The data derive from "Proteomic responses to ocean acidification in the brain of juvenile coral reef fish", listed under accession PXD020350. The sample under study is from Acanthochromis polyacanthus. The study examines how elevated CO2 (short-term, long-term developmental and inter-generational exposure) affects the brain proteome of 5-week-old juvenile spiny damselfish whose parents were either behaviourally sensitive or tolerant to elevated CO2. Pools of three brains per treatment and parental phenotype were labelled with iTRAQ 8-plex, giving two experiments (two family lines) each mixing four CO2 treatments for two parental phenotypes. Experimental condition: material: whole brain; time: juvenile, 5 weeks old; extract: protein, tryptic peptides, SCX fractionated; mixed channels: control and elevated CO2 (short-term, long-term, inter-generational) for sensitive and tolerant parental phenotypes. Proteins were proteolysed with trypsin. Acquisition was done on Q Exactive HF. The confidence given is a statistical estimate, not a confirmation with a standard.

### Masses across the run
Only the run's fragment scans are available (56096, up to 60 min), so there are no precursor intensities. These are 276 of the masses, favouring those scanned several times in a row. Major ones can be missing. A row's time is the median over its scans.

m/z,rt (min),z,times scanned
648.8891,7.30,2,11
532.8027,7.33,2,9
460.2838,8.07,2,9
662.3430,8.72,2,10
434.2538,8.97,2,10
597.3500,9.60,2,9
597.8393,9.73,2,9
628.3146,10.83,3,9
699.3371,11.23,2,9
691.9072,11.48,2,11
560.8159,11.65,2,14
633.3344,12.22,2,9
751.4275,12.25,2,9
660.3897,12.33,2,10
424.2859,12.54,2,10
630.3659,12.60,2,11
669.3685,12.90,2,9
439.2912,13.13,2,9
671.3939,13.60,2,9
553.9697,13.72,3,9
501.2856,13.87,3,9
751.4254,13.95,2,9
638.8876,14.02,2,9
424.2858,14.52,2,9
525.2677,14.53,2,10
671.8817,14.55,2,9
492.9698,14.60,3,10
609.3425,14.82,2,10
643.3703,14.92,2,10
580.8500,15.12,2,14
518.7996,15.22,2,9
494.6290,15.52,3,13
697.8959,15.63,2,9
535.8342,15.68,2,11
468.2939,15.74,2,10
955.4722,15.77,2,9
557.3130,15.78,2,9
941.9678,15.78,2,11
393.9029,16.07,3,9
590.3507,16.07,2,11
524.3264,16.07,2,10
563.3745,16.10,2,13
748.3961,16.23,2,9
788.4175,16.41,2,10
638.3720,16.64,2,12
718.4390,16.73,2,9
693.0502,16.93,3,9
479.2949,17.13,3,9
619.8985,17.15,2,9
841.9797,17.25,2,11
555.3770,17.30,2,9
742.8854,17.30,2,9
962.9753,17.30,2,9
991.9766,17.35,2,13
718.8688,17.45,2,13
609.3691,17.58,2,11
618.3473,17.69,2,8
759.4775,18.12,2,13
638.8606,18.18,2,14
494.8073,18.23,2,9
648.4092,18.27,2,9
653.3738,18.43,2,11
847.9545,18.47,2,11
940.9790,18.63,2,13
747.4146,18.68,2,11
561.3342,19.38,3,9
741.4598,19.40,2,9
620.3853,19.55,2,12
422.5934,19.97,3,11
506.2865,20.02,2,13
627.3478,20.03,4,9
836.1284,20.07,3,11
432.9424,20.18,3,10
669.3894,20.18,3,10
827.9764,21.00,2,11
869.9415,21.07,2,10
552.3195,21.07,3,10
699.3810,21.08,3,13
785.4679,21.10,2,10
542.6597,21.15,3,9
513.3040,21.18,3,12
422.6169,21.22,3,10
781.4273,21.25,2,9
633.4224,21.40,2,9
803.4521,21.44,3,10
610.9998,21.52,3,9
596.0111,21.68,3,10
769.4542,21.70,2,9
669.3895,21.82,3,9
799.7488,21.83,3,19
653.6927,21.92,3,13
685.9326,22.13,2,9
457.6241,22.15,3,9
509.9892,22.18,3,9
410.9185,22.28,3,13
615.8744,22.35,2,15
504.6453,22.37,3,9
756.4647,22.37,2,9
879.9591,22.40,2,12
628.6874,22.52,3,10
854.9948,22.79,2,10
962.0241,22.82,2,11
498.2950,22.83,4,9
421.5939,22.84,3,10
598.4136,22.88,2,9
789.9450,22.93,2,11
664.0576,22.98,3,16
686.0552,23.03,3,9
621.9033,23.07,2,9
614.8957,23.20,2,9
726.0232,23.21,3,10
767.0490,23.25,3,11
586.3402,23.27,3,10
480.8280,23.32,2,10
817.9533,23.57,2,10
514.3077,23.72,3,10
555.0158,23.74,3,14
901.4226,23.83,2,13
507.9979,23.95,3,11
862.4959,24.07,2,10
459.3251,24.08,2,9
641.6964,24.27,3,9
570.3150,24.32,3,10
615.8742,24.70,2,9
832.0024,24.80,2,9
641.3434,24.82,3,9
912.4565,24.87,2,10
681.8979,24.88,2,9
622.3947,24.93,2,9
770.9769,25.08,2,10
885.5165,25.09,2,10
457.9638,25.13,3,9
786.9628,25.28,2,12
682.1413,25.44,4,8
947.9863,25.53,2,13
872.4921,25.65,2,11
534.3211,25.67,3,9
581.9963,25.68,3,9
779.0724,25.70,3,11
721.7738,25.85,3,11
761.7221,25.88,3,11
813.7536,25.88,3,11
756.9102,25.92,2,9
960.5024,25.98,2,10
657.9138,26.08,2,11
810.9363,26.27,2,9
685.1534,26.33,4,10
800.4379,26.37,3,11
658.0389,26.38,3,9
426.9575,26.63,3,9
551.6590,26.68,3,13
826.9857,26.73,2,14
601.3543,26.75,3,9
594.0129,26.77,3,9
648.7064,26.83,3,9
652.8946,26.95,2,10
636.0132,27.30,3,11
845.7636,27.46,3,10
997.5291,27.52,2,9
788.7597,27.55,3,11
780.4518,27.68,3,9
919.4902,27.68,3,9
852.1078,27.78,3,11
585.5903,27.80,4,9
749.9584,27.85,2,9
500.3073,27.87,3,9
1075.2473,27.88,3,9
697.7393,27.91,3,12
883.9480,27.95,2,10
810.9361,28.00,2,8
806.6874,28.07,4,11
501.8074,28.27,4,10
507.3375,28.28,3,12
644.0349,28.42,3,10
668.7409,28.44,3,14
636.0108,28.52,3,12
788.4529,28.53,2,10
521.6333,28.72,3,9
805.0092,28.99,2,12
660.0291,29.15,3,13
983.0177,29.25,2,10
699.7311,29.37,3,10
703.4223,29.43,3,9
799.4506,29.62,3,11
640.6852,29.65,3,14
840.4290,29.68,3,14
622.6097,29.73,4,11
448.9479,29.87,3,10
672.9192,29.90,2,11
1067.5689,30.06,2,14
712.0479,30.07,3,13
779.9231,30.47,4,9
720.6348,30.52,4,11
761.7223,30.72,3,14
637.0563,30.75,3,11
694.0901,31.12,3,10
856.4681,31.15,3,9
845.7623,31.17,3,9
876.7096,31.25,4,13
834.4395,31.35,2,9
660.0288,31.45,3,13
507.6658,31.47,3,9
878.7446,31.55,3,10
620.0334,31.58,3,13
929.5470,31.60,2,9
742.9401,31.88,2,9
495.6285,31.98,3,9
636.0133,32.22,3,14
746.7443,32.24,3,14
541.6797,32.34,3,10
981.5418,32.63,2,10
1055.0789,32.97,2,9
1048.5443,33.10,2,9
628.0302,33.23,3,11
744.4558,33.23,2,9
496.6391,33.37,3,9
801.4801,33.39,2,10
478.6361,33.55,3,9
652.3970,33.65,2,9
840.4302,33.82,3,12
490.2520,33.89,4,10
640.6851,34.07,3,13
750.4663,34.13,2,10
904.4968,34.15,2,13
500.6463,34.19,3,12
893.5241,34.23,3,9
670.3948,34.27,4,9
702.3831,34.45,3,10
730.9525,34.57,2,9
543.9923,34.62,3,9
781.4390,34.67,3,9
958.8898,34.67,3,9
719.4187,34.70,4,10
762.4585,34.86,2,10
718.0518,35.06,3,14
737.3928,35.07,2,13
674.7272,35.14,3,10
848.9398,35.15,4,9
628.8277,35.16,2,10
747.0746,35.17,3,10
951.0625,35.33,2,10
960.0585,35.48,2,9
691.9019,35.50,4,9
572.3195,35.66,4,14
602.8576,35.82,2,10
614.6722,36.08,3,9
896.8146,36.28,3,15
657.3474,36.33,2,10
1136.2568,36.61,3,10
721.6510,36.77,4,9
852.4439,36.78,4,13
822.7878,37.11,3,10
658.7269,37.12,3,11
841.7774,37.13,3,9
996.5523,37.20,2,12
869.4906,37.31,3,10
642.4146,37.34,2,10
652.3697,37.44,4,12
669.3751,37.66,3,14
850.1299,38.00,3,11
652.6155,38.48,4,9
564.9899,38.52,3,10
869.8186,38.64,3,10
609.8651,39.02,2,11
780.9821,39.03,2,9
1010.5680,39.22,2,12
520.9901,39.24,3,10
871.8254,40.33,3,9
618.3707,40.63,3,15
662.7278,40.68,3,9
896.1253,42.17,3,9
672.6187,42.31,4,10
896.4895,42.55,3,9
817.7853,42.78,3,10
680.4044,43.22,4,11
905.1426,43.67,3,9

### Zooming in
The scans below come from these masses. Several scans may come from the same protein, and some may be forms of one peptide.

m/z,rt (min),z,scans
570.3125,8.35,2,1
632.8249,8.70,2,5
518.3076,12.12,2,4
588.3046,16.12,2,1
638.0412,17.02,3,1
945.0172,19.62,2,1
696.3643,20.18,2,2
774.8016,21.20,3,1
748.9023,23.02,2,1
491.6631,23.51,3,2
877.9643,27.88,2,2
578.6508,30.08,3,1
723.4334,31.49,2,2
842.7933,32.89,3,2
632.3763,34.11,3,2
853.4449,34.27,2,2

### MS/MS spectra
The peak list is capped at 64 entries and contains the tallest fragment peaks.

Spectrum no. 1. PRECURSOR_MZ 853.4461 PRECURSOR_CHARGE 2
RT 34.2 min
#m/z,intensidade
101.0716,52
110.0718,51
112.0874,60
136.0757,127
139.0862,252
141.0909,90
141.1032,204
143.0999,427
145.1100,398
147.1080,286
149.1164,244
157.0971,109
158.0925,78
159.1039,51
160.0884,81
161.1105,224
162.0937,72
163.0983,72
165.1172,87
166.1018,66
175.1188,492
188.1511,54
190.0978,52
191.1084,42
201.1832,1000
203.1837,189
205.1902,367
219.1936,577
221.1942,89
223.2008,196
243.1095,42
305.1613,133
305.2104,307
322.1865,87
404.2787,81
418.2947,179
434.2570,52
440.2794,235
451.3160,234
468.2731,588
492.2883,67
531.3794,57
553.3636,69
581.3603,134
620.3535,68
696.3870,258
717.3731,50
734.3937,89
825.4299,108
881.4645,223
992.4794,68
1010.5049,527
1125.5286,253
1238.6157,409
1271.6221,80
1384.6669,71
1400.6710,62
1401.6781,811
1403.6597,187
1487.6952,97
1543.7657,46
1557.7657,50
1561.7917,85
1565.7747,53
Fragment ions: 175.1188: y1 | 322.1865: y2 | 492.2883: y4 | 620.3535: y5 | 734.3937: y6 | 881.4645: y7 | 1010.5049: y8 | 1125.5286: y9 | 1238.6157: y10 | 468.2731: b1 | 581.3603: b2 | 696.3870: b3 | 825.4299: b4 | 1271.6221: b8 | 158.0925: y1-NH3 | 305.1613: y2-NH3 | 717.3731: y6-NH3 | 440.2794: a1 | 553.3636: a2 | 101.0716: Q immonium | 112.0874: R-NH3 immonium | 136.0757: Y immonium | 305.2104: whole tag
Proposed sequence: (itraq8)-YLDEFNQGIFR
Match confidence: very strong
Source protein: Dmx-like 2 (A0A3Q1G2Q7)

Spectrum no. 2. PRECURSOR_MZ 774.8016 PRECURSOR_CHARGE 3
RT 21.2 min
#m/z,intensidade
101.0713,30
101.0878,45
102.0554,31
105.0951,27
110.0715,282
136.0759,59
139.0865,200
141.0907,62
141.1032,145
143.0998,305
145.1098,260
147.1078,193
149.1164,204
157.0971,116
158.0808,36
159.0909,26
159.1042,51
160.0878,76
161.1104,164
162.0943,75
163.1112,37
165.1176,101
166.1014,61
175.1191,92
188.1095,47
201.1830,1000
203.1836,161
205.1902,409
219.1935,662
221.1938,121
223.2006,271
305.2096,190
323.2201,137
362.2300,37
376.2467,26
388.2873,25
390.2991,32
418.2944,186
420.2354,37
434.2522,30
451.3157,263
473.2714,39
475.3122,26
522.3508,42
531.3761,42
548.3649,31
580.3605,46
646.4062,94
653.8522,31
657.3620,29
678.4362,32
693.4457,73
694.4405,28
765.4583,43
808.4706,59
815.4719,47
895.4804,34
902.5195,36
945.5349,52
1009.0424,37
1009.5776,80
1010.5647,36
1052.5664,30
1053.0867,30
Fragment ions: 451.3157: y1 | 580.3605: y2 | 693.4457: y3 | 808.4706: y4 | 945.5349: y5 | 473.2714: y5++ | 418.2944: b1 | 531.3761: b2 | 646.4062: b3 | 815.4719: b9++ | 390.2991: a1 | 102.0554: E immonium | 110.0715: H immonium | 305.2096: whole tag
Proposed sequence: (itraq8)-LIDK(itraq8)EGIHDLEK(itraq8)
Match confidence: strong
Source protein: Proteasome subunit beta (A0A3Q1HPZ0)

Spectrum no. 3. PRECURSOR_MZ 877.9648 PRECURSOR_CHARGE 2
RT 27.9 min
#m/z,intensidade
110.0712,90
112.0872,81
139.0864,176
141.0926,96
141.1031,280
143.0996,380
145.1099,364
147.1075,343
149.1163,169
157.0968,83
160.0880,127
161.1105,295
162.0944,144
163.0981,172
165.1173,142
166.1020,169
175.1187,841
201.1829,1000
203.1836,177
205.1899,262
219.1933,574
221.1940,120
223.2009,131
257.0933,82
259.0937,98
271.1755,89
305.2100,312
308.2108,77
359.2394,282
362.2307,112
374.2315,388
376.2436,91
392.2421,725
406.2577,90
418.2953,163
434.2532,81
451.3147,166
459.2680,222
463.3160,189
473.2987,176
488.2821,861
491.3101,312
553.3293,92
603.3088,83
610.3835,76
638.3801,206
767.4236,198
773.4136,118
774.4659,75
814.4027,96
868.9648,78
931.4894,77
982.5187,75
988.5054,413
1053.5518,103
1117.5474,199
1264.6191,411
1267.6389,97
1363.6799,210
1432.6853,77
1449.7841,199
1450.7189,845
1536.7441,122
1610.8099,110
Fragment ions: 175.1187: y1 | 359.2394: y3 | 488.2821: y4 | 603.3088: y5 | 773.4136: y7 | 931.4894: y9 | 988.5054: y10 | 1117.5474: y11 | 1264.6191: y12 | 1363.6799: y13 | 392.2421: b1 | 491.3101: b2 | 638.3801: b3 | 767.4236: b4 | 982.5187: b7 | 1053.5518: b8 | 1267.6389: b10 | 271.1755: y2-NH3 | 473.2987: b2-H2O | 463.3160: a2 | 610.3835: a3 | 868.9648: precursor-H2O++ | 112.0872: R-NH3 immonium | 305.2100: whole tag
Proposed sequence: (itraq8)-SVFEGSAAVDEALR
Match confidence: very strong
Source protein: Dmx-like 2 (A0A3Q1G2Q7)

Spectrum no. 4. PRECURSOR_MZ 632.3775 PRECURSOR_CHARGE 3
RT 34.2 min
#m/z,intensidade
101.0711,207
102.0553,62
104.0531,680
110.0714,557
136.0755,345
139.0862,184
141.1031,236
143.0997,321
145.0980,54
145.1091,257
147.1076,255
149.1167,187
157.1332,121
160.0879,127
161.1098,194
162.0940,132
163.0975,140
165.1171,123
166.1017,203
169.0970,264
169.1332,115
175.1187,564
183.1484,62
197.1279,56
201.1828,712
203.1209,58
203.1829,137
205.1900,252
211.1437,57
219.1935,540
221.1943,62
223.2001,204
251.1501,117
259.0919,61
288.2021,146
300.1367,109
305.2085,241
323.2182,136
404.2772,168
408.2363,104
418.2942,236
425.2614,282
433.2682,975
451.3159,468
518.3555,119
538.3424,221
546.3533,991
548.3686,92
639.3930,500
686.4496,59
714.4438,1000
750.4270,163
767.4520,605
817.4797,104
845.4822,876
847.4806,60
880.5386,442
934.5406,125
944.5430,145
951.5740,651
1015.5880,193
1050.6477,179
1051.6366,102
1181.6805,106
Fragment ions: 175.1187: y1 | 288.2021: y2 | 425.2614: y3 | 538.3424: y4 | 639.3930: y5 | 767.4520: y6 | 880.5386: y7 | 951.5740: y8 | 1050.6477: y9 | 1181.6805: y10 | 433.2682: b1 | 546.3533: b2 | 714.4438: b4 | 845.4822: b5 | 944.5430: b6 | 1015.5880: b7 | 408.2363: y3-NH3 | 750.4270: y6-NH3 | 934.5406: y8-NH3 | 518.3555: a2 | 686.4496: a4 | 141.1031: internal PA-CO | 169.0970: internal PA | 183.1484: internal LP-CO | 211.1437: internal LP | 251.1501: internal LH | 300.1367: internal PAM | 101.0711: Q immonium | 104.0531: M immonium | 110.0714: H immonium
Proposed sequence: (itraq8)-QLPAMVALQTLHLR
Match confidence: very strong
Source protein: Protein flightless-1 homolog (A0A3Q1H7M2)

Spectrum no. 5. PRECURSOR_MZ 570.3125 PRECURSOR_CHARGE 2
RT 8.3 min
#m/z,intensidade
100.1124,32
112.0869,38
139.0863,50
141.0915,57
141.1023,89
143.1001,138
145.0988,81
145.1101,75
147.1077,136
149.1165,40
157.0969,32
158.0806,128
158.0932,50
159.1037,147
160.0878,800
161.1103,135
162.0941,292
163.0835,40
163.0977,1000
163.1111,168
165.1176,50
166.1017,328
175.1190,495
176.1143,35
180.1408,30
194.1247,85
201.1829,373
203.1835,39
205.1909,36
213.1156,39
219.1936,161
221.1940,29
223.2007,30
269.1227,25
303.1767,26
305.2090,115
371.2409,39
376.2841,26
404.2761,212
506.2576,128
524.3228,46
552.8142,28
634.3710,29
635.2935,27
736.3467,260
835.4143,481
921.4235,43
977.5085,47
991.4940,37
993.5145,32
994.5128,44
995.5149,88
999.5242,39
Fragment ions: 175.1190: y1 | 506.2576: y4 | 635.2935: y5 | 736.3467: y6 | 634.3710: b3 | 158.0932: y1-NH3 | 376.2841: a1 | 112.0869: R-NH3 immonium
Proposed sequence: (itraq8)-VTETTER
Match confidence: moderate
Source protein: TIP41-like protein (A0A3Q1HFZ1), if the peptide is right

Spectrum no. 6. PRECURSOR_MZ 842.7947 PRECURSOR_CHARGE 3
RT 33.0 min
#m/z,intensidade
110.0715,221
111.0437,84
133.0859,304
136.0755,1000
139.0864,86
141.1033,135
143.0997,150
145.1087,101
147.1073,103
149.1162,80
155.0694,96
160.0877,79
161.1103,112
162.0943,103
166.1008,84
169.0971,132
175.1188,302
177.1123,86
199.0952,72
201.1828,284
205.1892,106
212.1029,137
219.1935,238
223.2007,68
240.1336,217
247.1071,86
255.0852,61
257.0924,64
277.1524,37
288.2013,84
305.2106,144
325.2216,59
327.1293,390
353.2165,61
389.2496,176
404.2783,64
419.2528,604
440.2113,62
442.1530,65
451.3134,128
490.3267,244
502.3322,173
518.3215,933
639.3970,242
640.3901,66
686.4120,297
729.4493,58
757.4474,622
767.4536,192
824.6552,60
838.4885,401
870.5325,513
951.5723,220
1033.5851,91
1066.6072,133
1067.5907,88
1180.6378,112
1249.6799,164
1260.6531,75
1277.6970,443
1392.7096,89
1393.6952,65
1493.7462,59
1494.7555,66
Fragment ions: 175.1188: y1 | 288.2013: y2 | 389.2496: y3 | 502.3322: y4 | 639.3970: y5 | 767.4536: y6 | 838.4885: y7 | 951.5723: y8 | 1066.6072: y9 | 1180.6378: y10 | 1277.6970: y11 | 1392.7096: y12 | 1493.7462: y13 | 419.2528: b1 | 518.3215: b2 | 686.4120: b4 | 757.4474: b5 | 870.5325: b6 | 1033.5851: b7 | 1249.6799: b9 | 1260.6531: y11-NH3 | 490.3267: a2 | 729.4493: a5 | 141.1033: internal PA-CO | 169.0971: internal PA | 212.1029: internal PN | 240.1336: internal PAA | 277.1524: internal LY | 327.1293: internal DPN | 353.2165: internal PAAL | 440.2113: internal PNDI | 442.1530: internal DPND | 110.0715: H immonium | 136.0755: Y immonium | 305.2106: whole tag | 1494.7555: y13 13C
Proposed sequence: (itraq8)-NVPAALYTDPNDIAQHLTLR
Match confidence: very strong
Source protein: TIP41-like protein (A0A3Q1HFZ1)

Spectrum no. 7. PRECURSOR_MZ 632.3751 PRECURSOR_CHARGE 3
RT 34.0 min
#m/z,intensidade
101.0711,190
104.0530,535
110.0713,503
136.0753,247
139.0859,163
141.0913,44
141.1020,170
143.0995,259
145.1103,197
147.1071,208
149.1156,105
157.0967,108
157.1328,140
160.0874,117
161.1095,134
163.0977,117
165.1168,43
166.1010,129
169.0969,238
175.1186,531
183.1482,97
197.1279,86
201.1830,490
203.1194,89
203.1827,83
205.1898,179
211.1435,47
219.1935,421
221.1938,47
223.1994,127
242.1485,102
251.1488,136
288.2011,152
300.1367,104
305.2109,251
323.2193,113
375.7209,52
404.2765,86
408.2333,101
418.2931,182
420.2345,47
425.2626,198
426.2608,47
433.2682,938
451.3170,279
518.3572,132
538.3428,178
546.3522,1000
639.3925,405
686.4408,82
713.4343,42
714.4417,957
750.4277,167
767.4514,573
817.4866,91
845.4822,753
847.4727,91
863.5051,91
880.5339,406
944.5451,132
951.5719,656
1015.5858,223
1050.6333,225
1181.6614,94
Same precursor as scan 4 and at about the same time. The peaks in common include that scan's y3, y4, y5, y6, y7, y8, y9 and y10.
Fragment ions: 175.1186: y1 | 288.2011: y2 | 425.2626: y3 | 538.3428: y4 | 639.3925: y5 | 767.4514: y6 | 880.5339: y7 | 951.5719: y8 | 1050.6333: y9 | 1181.6614: y10 | 433.2682: b1 | 546.3522: b2 | 714.4417: b4 | 845.4822: b5 | 944.5451: b6 | 1015.5858: b7 | 408.2333: y3-NH3 | 750.4277: y6-NH3 | 375.7209: y6-NH3++ | 863.5051: y7-NH3 | 518.3572: a2 | 817.4866: a5 | 141.1020: internal PA-CO | 169.0969: internal PA | 183.1482: internal LP-CO | 211.1435: internal LP | 242.1485: internal LQ | 251.1488: internal LH | 300.1367: internal PAM | 101.0711: Q immonium | 104.0530: M immonium | 110.0713: H immonium | 305.2109: whole tag
Proposed sequence: (itraq8)-QLPAMVALQTLHLR
Match confidence: very strong
Source protein: Protein flightless-1 homolog (A0A3Q1H7M2)

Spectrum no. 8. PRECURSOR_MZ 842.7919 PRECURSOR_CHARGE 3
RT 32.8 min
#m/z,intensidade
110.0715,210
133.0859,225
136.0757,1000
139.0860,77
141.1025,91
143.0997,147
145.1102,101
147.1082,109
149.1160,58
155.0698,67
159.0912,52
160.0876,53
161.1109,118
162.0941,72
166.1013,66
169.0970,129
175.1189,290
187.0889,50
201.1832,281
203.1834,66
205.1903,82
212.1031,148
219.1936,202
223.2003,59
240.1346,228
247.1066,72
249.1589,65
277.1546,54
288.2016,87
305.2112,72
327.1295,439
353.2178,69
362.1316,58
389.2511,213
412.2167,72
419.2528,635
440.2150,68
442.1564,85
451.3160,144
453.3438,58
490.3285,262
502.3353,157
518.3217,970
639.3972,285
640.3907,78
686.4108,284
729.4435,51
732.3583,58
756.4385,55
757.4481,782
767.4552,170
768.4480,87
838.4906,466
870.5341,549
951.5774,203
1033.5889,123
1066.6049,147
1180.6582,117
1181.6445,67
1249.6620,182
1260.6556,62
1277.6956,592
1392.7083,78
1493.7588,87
The same precursor as scan 6 and at about the same time. Shared peaks include that scan's y6, y7, y8, y9, y10, y11, y12 and y13.
Fragment ions: 175.1189: y1 | 288.2016: y2 | 389.2511: y3 | 502.3353: y4 | 639.3972: y5 | 767.4552: y6 | 838.4906: y7 | 951.5774: y8 | 1066.6049: y9 | 1180.6582: y10 | 1277.6956: y11 | 1392.7083: y12 | 1493.7588: y13 | 419.2528: b1 | 518.3217: b2 | 686.4108: b4 | 757.4481: b5 | 870.5341: b6 | 1033.5889: b7 | 1249.6620: b9 | 1260.6556: y11-NH3 | 490.3285: a2 | 141.1025: internal PA-CO | 169.0970: internal PA | 212.1031: internal PN | 240.1346: internal PAA | 249.1589: internal LY-CO | 277.1546: internal LY | 327.1295: internal DPN | 353.2178: internal PAAL | 440.2150: internal PNDI | 442.1564: internal DPND | 110.0715: H immonium | 136.0757: Y immonium | 305.2112: whole tag
Proposed sequence: (itraq8)-NVPAALYTDPNDIAQHLTLR
Match confidence: very strong
Source protein: TIP41-like protein (A0A3Q1HFZ1)

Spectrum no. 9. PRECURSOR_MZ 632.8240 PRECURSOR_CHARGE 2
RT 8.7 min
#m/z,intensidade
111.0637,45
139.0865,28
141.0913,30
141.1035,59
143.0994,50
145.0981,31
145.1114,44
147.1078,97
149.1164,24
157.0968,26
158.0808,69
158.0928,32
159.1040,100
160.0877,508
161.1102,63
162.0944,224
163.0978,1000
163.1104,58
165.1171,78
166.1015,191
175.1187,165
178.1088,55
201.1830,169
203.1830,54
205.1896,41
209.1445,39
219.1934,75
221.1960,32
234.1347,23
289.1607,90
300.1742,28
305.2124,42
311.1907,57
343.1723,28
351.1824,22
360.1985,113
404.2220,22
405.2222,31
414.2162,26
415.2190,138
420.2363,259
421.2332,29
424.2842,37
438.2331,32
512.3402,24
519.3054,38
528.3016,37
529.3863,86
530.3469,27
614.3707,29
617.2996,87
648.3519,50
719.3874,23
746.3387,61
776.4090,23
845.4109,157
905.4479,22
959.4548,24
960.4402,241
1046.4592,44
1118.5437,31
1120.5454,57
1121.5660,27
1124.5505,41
Fragment ions: 175.1187: y1 | 360.1985: y4 | 617.2996: y7 | 746.3387: y8 | 845.4109: y9 | 420.2363: b1 | 519.3054: b2 | 648.3519: b3 | 719.3874: b4 | 776.4090: b5 | 905.4479: b6 | 158.0928: y1-NH3 | 343.1723: y4-NH3 | 305.2124: whole tag
Proposed sequence: (itraq8)-DVEAGEGGAR
Match confidence: very strong
Source protein: Dmx-like 2 (A0A3Q1G2Q7)

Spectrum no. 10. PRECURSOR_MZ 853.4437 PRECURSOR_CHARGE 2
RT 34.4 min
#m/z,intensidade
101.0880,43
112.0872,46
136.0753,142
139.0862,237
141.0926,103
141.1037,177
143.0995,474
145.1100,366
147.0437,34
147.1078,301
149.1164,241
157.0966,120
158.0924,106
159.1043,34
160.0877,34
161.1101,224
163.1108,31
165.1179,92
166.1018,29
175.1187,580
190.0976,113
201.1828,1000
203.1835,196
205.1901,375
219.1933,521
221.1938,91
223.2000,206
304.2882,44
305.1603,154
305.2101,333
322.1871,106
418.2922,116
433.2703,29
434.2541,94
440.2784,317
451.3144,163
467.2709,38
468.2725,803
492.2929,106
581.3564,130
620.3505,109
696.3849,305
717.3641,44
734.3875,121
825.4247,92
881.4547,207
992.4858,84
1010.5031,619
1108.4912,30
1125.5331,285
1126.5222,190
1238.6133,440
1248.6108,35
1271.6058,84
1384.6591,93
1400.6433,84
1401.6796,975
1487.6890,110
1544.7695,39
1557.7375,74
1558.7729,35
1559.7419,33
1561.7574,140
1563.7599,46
Same precursor as scan 1 and at about the same time. The peaks in common include scan 1's y2, y4, y5, y6, y7, y8, y9 and y10.
Fragment ions: 175.1187: y1 | 322.1871: y2 | 492.2929: y4 | 620.3505: y5 | 734.3875: y6 | 881.4547: y7 | 1010.5031: y8 | 1125.5331: y9 | 1238.6133: y10 | 468.2725: b1 | 581.3564: b2 | 696.3849: b3 | 825.4247: b4 | 1271.6058: b8 | 158.0924: y1-NH3 | 305.1603: y2-NH3 | 717.3641: y6-NH3 | 992.4858: y8-H2O | 1108.4912: y9-NH3 | 440.2784: a1 | 112.0872: R-NH3 immonium | 136.0753: Y immonium | 305.2101: whole tag
Proposed sequence: (itraq8)-YLDEFNQGIFR
Match confidence: very strong
Source protein: Dmx-like 2 (A0A3Q1G2Q7)

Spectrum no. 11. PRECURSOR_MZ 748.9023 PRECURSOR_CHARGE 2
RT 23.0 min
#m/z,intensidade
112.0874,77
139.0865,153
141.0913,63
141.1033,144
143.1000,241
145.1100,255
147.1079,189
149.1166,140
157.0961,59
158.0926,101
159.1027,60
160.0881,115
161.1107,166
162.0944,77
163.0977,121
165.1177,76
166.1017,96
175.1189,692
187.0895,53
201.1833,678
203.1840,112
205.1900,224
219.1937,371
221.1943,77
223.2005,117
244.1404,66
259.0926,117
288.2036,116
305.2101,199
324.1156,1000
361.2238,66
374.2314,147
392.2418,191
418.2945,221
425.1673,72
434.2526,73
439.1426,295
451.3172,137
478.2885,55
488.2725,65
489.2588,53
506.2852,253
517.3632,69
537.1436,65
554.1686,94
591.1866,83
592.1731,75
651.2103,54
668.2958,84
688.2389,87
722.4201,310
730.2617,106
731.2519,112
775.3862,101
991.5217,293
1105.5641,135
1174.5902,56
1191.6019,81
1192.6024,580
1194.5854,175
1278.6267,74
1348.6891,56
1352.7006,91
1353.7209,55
Fragment ions: 175.1189: y1 | 361.2238: y3 | 722.4201: y6 | 991.5217: y9 | 1105.5641: y10 | 392.2418: b1 | 506.2852: b2 | 775.3862: b5 | 158.0926: y1-NH3 | 488.2725: b2-H2O | 489.2588: b2-NH3 | 478.2885: a2 | 112.0874: R-NH3 immonium | 305.2101: whole tag
Proposed sequence: (itraq8)-SNPGDFTLSVR
Match confidence: very strong
Source protein: Tyrosine-protein phosphatase non-receptor type (A0A3Q1F3X6)

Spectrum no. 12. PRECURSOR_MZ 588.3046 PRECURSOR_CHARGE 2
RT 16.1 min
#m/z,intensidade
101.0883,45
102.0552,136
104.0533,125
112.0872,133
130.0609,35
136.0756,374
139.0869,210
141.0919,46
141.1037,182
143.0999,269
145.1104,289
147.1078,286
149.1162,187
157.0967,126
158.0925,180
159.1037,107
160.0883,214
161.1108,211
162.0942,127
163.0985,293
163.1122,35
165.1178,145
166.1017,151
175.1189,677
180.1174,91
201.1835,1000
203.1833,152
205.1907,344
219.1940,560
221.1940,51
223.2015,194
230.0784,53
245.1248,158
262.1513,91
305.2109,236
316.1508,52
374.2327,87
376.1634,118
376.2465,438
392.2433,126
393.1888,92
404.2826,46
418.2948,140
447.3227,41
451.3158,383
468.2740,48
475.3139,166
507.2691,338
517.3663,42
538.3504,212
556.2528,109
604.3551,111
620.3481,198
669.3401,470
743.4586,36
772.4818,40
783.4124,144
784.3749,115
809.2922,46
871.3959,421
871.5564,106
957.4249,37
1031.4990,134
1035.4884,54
Fragment ions: 175.1189: y1 | 262.1513: y2 | 393.1888: y3 | 556.2528: y4 | 669.3401: y5 | 784.3749: y6 | 392.2433: b1 | 507.2691: b2 | 620.3481: b3 | 783.4124: b4 | 158.0925: y1-NH3 | 245.1248: y2-NH3 | 376.1634: y3-NH3 | 104.0533: M immonium | 112.0872: R-NH3 immonium | 136.0756: Y immonium | 305.2109: whole tag
Proposed sequence: (itraq8)-SDLYMSR
Match confidence: very strong
Source protein: Dmx-like 2 (A0A3Q1G2Q7)

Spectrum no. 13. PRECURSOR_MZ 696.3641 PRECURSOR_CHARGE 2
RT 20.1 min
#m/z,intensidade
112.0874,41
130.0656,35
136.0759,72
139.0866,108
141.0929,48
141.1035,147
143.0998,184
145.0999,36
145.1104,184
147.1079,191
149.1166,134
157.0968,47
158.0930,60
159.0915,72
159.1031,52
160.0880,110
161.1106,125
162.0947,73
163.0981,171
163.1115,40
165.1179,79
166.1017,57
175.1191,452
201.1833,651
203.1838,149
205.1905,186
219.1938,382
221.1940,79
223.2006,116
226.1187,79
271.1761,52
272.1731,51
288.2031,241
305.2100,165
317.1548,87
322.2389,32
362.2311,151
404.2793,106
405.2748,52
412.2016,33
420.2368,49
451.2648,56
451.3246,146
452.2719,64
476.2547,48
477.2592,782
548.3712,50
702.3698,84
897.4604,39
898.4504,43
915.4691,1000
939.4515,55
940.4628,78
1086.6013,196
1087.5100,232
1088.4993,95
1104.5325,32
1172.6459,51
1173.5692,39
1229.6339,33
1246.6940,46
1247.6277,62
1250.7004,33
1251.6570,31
Fragment ions: 175.1191: y1 | 288.2031: y2 | 915.4691: y7 | 362.2311: b1 | 477.2592: b2 | 702.3698: b4 | 1104.5325: b7 | 158.0930: y1-NH3 | 271.1761: y2-NH3 | 897.4604: y7-H2O | 898.4504: y7-NH3 | 1087.5100: b7-NH3 | 112.0874: R-NH3 immonium | 159.0915: W immonium | 305.2100: whole tag
Proposed sequence: (itraq8)-GDPQWSELR
Match confidence: very strong
Source protein: Dmx-like 2 (A0A3Q1G2Q7)

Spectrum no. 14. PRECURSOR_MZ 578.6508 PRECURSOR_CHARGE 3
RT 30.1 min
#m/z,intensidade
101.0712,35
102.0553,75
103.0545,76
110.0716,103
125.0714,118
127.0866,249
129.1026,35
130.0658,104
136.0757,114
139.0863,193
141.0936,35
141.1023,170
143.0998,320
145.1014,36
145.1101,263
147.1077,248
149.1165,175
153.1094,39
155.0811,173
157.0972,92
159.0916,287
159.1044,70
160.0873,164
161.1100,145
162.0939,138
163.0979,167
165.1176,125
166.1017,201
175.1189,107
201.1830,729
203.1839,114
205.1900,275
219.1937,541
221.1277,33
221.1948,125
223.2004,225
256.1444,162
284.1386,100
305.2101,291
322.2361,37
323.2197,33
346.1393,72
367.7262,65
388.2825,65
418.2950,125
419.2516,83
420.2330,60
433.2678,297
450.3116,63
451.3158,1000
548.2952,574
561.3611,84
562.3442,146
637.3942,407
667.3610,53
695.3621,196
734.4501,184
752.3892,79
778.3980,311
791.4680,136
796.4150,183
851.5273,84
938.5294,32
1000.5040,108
Fragment ions: 451.3158: y1 | 637.3942: y2 | 734.4501: y3 | 367.7262: y3++ | 791.4680: y4 | 938.5294: y5 | 433.2678: b1 | 548.2952: b2 | 695.3621: b3 | 796.4150: b4 | 1000.5040: b6 | 778.3980: b4-H2O | 667.3610: a3 | 101.0712: Q immonium | 159.0916: W immonium | 305.2101: whole tag
Proposed sequence: (itraq8)-QDFTFGPWK(itraq8)
Match confidence: very strong
Source protein: TIP41-like protein (A0A3Q1HFZ1)

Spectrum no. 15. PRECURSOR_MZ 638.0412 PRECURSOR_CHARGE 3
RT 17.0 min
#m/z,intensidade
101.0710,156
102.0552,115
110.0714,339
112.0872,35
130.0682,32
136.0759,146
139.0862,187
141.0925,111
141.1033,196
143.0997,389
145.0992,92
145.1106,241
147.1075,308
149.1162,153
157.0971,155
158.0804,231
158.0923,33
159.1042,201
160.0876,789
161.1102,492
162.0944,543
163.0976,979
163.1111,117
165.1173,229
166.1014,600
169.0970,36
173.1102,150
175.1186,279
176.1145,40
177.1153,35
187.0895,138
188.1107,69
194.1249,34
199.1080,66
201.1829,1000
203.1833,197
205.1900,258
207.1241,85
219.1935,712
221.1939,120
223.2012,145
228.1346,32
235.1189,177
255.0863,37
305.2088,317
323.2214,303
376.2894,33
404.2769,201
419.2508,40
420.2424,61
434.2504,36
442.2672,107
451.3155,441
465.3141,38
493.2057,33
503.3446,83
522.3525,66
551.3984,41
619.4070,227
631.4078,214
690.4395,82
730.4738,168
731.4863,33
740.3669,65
Fragment ions: 451.3155: y1 | 522.3525: y2 | 619.4070: y3 | 690.4395: y4 | 404.2769: b1 | 503.3446: b2 | 631.4078: b3 | 730.4738: b4 | 376.2894: a1 | 101.0710: Q immonium | 102.0552: E immonium | 110.0714: H immonium | 305.2088: whole tag
Proposed sequence: (itraq8)-VVQVPHEEAPAK(itraq8)
Match confidence: strong
Source protein: Integrator complex subunit 4 (A0A3Q1F378)

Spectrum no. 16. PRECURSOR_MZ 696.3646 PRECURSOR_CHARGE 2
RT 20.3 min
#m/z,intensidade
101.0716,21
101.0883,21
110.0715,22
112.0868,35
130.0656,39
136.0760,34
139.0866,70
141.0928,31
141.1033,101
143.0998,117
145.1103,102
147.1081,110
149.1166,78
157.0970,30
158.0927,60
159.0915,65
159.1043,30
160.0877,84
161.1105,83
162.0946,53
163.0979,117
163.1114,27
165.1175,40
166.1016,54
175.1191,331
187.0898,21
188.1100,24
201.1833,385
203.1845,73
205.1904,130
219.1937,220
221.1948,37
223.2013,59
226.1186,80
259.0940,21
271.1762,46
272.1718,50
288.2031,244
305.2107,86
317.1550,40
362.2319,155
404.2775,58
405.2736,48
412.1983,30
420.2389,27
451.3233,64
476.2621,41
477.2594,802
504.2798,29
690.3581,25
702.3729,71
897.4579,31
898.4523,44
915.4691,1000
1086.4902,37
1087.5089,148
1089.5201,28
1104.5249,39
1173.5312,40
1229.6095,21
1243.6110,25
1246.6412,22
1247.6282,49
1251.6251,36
The same precursor as scan 13 and at about the same time. The peaks in common include that scan's b1, b2, b4, b7, y1, y2 and y7.
Fragment ions: 175.1191: y1 | 288.2031: y2 | 504.2798: y4 | 690.3581: y5 | 915.4691: y7 | 362.2319: b1 | 477.2594: b2 | 702.3729: b4 | 1104.5249: b7 | 158.0927: y1-NH3 | 271.1762: y2-NH3 | 897.4579: y7-H2O | 1087.5089: b7-NH3 | 226.1186: internal PQ | 412.1983: internal PQW | 101.0716: Q immonium | 112.0868: R-NH3 immonium | 159.0915: W immonium | 305.2107: whole tag
Proposed sequence: (itraq8)-GDPQWSELR
Match confidence: very strong
Source protein: Dmx-like 2 (A0A3Q1G2Q7)

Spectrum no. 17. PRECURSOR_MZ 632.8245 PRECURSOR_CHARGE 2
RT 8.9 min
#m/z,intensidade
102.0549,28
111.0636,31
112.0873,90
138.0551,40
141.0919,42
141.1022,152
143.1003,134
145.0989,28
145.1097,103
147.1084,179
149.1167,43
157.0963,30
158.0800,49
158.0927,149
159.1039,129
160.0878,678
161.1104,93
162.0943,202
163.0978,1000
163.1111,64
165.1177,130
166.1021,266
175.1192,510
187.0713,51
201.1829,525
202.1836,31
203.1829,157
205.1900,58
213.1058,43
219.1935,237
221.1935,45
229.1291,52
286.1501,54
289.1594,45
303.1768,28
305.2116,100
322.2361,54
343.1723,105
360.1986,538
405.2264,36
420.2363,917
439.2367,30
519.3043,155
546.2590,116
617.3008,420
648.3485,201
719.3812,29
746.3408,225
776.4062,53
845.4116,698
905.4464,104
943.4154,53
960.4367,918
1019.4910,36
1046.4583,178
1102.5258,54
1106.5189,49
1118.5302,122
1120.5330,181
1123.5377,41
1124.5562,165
The same precursor as scan 9 and at about the same time. Shared peaks include that scan's b4, b5, b6, y1, y4, y7, y8 and y9.
Fragment ions: 175.1192: y1 | 303.1768: y3 | 360.1986: y4 | 546.2590: y6 | 617.3008: y7 | 746.3408: y8 | 845.4116: y9 | 420.2363: b1 | 519.3043: b2 | 648.3485: b3 | 719.3812: b4 | 776.4062: b5 | 905.4464: b6 | 1019.4910: b8 | 158.0927: y1-NH3 | 229.1291: y2-NH3 | 286.1501: y3-NH3 | 343.1723: y4-NH3 | 102.0549: E immonium | 112.0873: R-NH3 immonium | 305.2116: whole tag
Proposed sequence: (itraq8)-DVEAGEGGAR
Match confidence: very strong
Source protein: Dmx-like 2 (A0A3Q1G2Q7)

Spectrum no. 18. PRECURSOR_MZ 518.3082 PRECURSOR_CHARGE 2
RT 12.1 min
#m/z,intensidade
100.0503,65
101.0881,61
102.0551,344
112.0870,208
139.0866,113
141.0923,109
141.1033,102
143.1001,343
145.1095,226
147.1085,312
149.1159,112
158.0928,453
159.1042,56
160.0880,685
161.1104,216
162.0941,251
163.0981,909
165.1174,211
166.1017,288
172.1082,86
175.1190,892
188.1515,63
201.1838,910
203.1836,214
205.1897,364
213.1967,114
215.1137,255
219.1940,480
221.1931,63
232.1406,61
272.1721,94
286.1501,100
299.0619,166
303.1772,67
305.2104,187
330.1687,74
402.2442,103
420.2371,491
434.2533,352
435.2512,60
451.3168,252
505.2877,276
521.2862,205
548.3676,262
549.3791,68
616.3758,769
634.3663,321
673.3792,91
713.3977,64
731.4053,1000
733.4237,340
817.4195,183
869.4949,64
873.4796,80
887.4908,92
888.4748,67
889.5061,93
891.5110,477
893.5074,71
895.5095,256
Fragment ions: 175.1190: y1 | 232.1406: y2 | 303.1772: y3 | 402.2442: y4 | 616.3758: y6 | 420.2371: b1 | 521.2862: b2 | 634.3663: b3 | 158.0928: y1-NH3 | 215.1137: y2-NH3 | 286.1501: y3-NH3 | 112.0870: R-NH3 immonium | 305.2104: whole tag
Proposed sequence: (itraq8)-DTIVAGR
Match confidence: very strong
Source protein: Dmx-like 2 (A0A3Q1G2Q7)

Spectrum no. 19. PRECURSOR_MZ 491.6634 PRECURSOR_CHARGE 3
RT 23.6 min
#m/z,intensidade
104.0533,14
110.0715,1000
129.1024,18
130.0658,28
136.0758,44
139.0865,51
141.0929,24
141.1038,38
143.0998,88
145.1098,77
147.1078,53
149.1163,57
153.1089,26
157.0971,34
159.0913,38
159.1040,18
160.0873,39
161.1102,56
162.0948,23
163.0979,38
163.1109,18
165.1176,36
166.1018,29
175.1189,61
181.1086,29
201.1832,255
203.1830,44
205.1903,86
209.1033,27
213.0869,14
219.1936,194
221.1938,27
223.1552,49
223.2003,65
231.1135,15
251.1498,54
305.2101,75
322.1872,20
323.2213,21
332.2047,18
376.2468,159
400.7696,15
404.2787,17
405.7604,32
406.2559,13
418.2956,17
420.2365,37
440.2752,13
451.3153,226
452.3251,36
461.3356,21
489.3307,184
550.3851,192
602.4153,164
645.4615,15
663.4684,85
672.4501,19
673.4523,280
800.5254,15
Fragment ions: 451.3153: y1 | 550.3851: y2 | 663.4684: y3 | 800.5254: y4 | 400.7696: y4++ | 376.2468: b1 | 489.3307: b2 | 602.4153: b3 | 673.4523: b4 | 405.7604: b5++ | 645.4615: y3-H2O | 461.3356: a2 | 181.1086: internal AH-CO | 209.1033: internal AH | 223.1552: internal HL-CO | 251.1498: internal HL | 322.1872: internal LAH | 110.0715: H immonium | 305.2101: whole tag
Proposed sequence: (itraq8)-AILAHLVK(itraq8)
Match confidence: very strong
Source protein: Dmx-like 2 (A0A3Q1G2Q7)

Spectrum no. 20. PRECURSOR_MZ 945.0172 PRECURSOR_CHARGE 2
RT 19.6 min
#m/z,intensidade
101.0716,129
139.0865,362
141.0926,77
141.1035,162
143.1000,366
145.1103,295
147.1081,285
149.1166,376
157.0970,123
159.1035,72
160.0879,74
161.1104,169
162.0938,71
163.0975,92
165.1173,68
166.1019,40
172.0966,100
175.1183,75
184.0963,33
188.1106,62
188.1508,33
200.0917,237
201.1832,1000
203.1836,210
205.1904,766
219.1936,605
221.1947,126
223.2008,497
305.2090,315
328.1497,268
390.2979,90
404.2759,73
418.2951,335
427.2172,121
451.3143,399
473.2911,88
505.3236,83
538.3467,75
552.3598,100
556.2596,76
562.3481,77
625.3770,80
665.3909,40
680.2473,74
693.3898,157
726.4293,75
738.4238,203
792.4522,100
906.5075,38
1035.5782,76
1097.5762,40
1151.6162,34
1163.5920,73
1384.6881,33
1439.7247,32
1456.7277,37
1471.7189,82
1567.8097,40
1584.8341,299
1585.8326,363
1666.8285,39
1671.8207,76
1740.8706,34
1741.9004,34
Fragment ions: 451.3143: y1 | 538.3467: y2 | 625.3770: y3 | 726.4293: y4 | 1097.5762: y7 | 1384.6881: y10 | 1471.7189: y11 | 418.2951: b1 | 505.3236: b2 | 562.3481: b3 | 693.3898: b4 | 792.4522: b5 | 906.5075: b6 | 1163.5920: b8 | 390.2979: a1 | 665.3909: a4 | 101.0716: Q immonium | 305.2090: whole tag
Proposed sequence: (itraq8)-ISGMVNEQTSSK(itraq8)
Match confidence: very strong
Source protein: Dmx-like 2 (A0A3Q1G2Q7)

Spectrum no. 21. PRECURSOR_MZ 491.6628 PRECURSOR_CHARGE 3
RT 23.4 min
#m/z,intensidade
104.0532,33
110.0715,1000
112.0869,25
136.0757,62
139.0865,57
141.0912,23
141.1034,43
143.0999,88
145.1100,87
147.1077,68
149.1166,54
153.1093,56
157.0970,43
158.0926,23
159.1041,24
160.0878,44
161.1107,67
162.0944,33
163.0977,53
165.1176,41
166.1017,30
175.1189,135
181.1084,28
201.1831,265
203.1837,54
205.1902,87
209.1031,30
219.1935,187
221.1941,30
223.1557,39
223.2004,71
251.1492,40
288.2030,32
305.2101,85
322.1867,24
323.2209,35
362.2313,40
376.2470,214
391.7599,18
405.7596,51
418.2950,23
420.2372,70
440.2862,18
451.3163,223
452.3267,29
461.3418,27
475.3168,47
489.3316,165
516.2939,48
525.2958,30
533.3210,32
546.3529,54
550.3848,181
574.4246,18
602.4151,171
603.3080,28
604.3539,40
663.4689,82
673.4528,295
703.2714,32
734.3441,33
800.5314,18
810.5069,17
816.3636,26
Same precursor as scan 19 and at about the same time. The peaks in common include that scan's b2, b3, b4, b5++, y1, y2, y3 and y4.
Fragment ions: 451.3163: y1 | 550.3848: y2 | 663.4689: y3 | 800.5314: y4 | 376.2470: b1 | 489.3316: b2 | 602.4151: b3 | 673.4528: b4 | 810.5069: b5 | 405.7596: b5++ | 461.3418: a2 | 574.4246: a3 | 181.1084: internal AH-CO | 209.1031: internal AH | 223.1557: internal HL-CO | 251.1492: internal HL | 322.1867: internal LAH | 110.0715: H immonium | 305.2101: whole tag
Proposed sequence: (itraq8)-AILAHLVK(itraq8)
Match confidence: very strong
Source protein: Dmx-like 2 (A0A3Q1G2Q7)

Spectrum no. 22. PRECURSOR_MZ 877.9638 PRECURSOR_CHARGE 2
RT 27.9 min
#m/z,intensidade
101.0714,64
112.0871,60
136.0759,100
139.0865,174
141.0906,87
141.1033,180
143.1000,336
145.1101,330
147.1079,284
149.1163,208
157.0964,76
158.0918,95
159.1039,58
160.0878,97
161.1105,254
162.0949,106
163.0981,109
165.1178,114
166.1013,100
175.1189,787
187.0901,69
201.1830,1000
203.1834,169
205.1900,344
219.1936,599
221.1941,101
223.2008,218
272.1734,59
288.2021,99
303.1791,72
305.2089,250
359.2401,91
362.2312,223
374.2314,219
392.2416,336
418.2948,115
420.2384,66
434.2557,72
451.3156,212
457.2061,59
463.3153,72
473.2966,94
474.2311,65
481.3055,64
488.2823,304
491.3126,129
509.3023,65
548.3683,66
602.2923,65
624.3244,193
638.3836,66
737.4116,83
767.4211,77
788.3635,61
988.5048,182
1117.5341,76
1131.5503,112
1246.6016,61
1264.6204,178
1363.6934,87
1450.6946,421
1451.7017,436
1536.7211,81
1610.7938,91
The same precursor as scan 3 and at about the same time. Shared peaks include that scan's b4, y1, y3, y4, y10, y11, y12 and y13.
Fragment ions: 175.1189: y1 | 288.2021: y2 | 359.2401: y3 | 488.2823: y4 | 988.5048: y10 | 1117.5341: y11 | 1264.6204: y12 | 1363.6934: y13 | 392.2416: b1 | 491.3126: b2 | 638.3836: b3 | 767.4211: b4 | 158.0918: y1-NH3 | 1246.6016: y12-H2O | 473.2966: b2-H2O | 463.3153: a2 | 112.0871: R-NH3 immonium
Proposed sequence: (itraq8)-SVFEGSAAVDEALR
Match confidence: very strong
Source protein: Dmx-like 2 (A0A3Q1G2Q7)

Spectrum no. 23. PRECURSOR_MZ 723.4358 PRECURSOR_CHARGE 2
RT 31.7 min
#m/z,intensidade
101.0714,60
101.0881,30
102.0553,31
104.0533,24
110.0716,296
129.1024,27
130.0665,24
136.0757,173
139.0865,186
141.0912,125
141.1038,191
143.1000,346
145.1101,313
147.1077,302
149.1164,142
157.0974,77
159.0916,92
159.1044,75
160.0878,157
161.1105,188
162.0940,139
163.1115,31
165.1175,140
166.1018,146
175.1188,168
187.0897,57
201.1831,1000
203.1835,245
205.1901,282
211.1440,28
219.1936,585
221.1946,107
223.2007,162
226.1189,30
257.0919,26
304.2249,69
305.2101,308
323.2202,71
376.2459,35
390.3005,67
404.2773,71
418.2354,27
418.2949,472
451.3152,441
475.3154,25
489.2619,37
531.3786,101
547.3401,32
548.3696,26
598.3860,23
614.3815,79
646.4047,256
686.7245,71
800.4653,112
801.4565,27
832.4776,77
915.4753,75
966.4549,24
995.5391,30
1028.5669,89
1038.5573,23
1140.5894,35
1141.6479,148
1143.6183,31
Fragment ions: -
Proposed sequence: unidentified

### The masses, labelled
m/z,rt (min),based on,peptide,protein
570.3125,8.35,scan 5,(itraq8)-VTETTER (uncertain),"TIP41-like protein (A0A3Q1HFZ1), if the peptide is right"
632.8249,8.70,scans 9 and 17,(itraq8)-DVEAGEGGAR,Dmx-like 2 (A0A3Q1G2Q7)
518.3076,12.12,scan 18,(itraq8)-DTIVAGR,Dmx-like 2 (A0A3Q1G2Q7)
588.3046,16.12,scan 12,(itraq8)-SDLYMSR,Dmx-like 2 (A0A3Q1G2Q7)
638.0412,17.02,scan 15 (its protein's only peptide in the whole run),(itraq8)-VVQVPHEEAPAK(itraq8),Integrator complex subunit 4 (A0A3Q1F378) (rests on one peptide)
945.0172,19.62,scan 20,(itraq8)-ISGMVNEQTSSK(itraq8),Dmx-like 2 (A0A3Q1G2Q7)
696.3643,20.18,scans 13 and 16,(itraq8)-GDPQWSELR,Dmx-like 2 (A0A3Q1G2Q7)
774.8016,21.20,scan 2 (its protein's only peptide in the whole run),(itraq8)-LIDK(itraq8)EGIHDLEK(itraq8),Proteasome subunit beta (A0A3Q1HPZ0) (rests on one peptide)
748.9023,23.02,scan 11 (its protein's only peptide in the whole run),(itraq8)-SNPGDFTLSVR,Tyrosine-protein phosphatase non-receptor type (A0A3Q1F3X6) (rests on one peptide)
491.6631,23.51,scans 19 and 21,(itraq8)-AILAHLVK(itraq8),Dmx-like 2 (A0A3Q1G2Q7)
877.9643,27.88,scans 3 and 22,(itraq8)-SVFEGSAAVDEALR,Dmx-like 2 (A0A3Q1G2Q7)
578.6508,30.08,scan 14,(itraq8)-QDFTFGPWK(itraq8),TIP41-like protein (A0A3Q1HFZ1)
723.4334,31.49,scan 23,unknown,-
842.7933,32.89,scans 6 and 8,(itraq8)-NVPAALYTDPNDIAQHLTLR,TIP41-like protein (A0A3Q1HFZ1)
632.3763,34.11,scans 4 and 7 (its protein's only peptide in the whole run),(itraq8)-QLPAMVALQTLHLR,Protein flightless-1 homolog (A0A3Q1H7M2) (rests on one peptide)
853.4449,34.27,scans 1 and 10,(itraq8)-YLDEFNQGIFR,Dmx-like 2 (A0A3Q1G2Q7)

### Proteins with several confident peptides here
- Scans 1, 3, 9, 10, 12, 13, 16, 17, 18, 19, 20, 21 and 22: 8 peptides of Dmx-like 2 (A0A3Q1G2Q7). These scans cover residues 521-531, 1088-1094, 1133-1144, 1249-1262, 1305-1312, 1323-1332, 1348-1354 and 1565-1573 of its 2980 residues.
- Scans 6, 8 and 14: 2 peptides of TIP41-like protein (A0A3Q1HFZ1). These scans cover residues 18-26 and 233-252 of its 275 residues. Scan 5 may belong here too.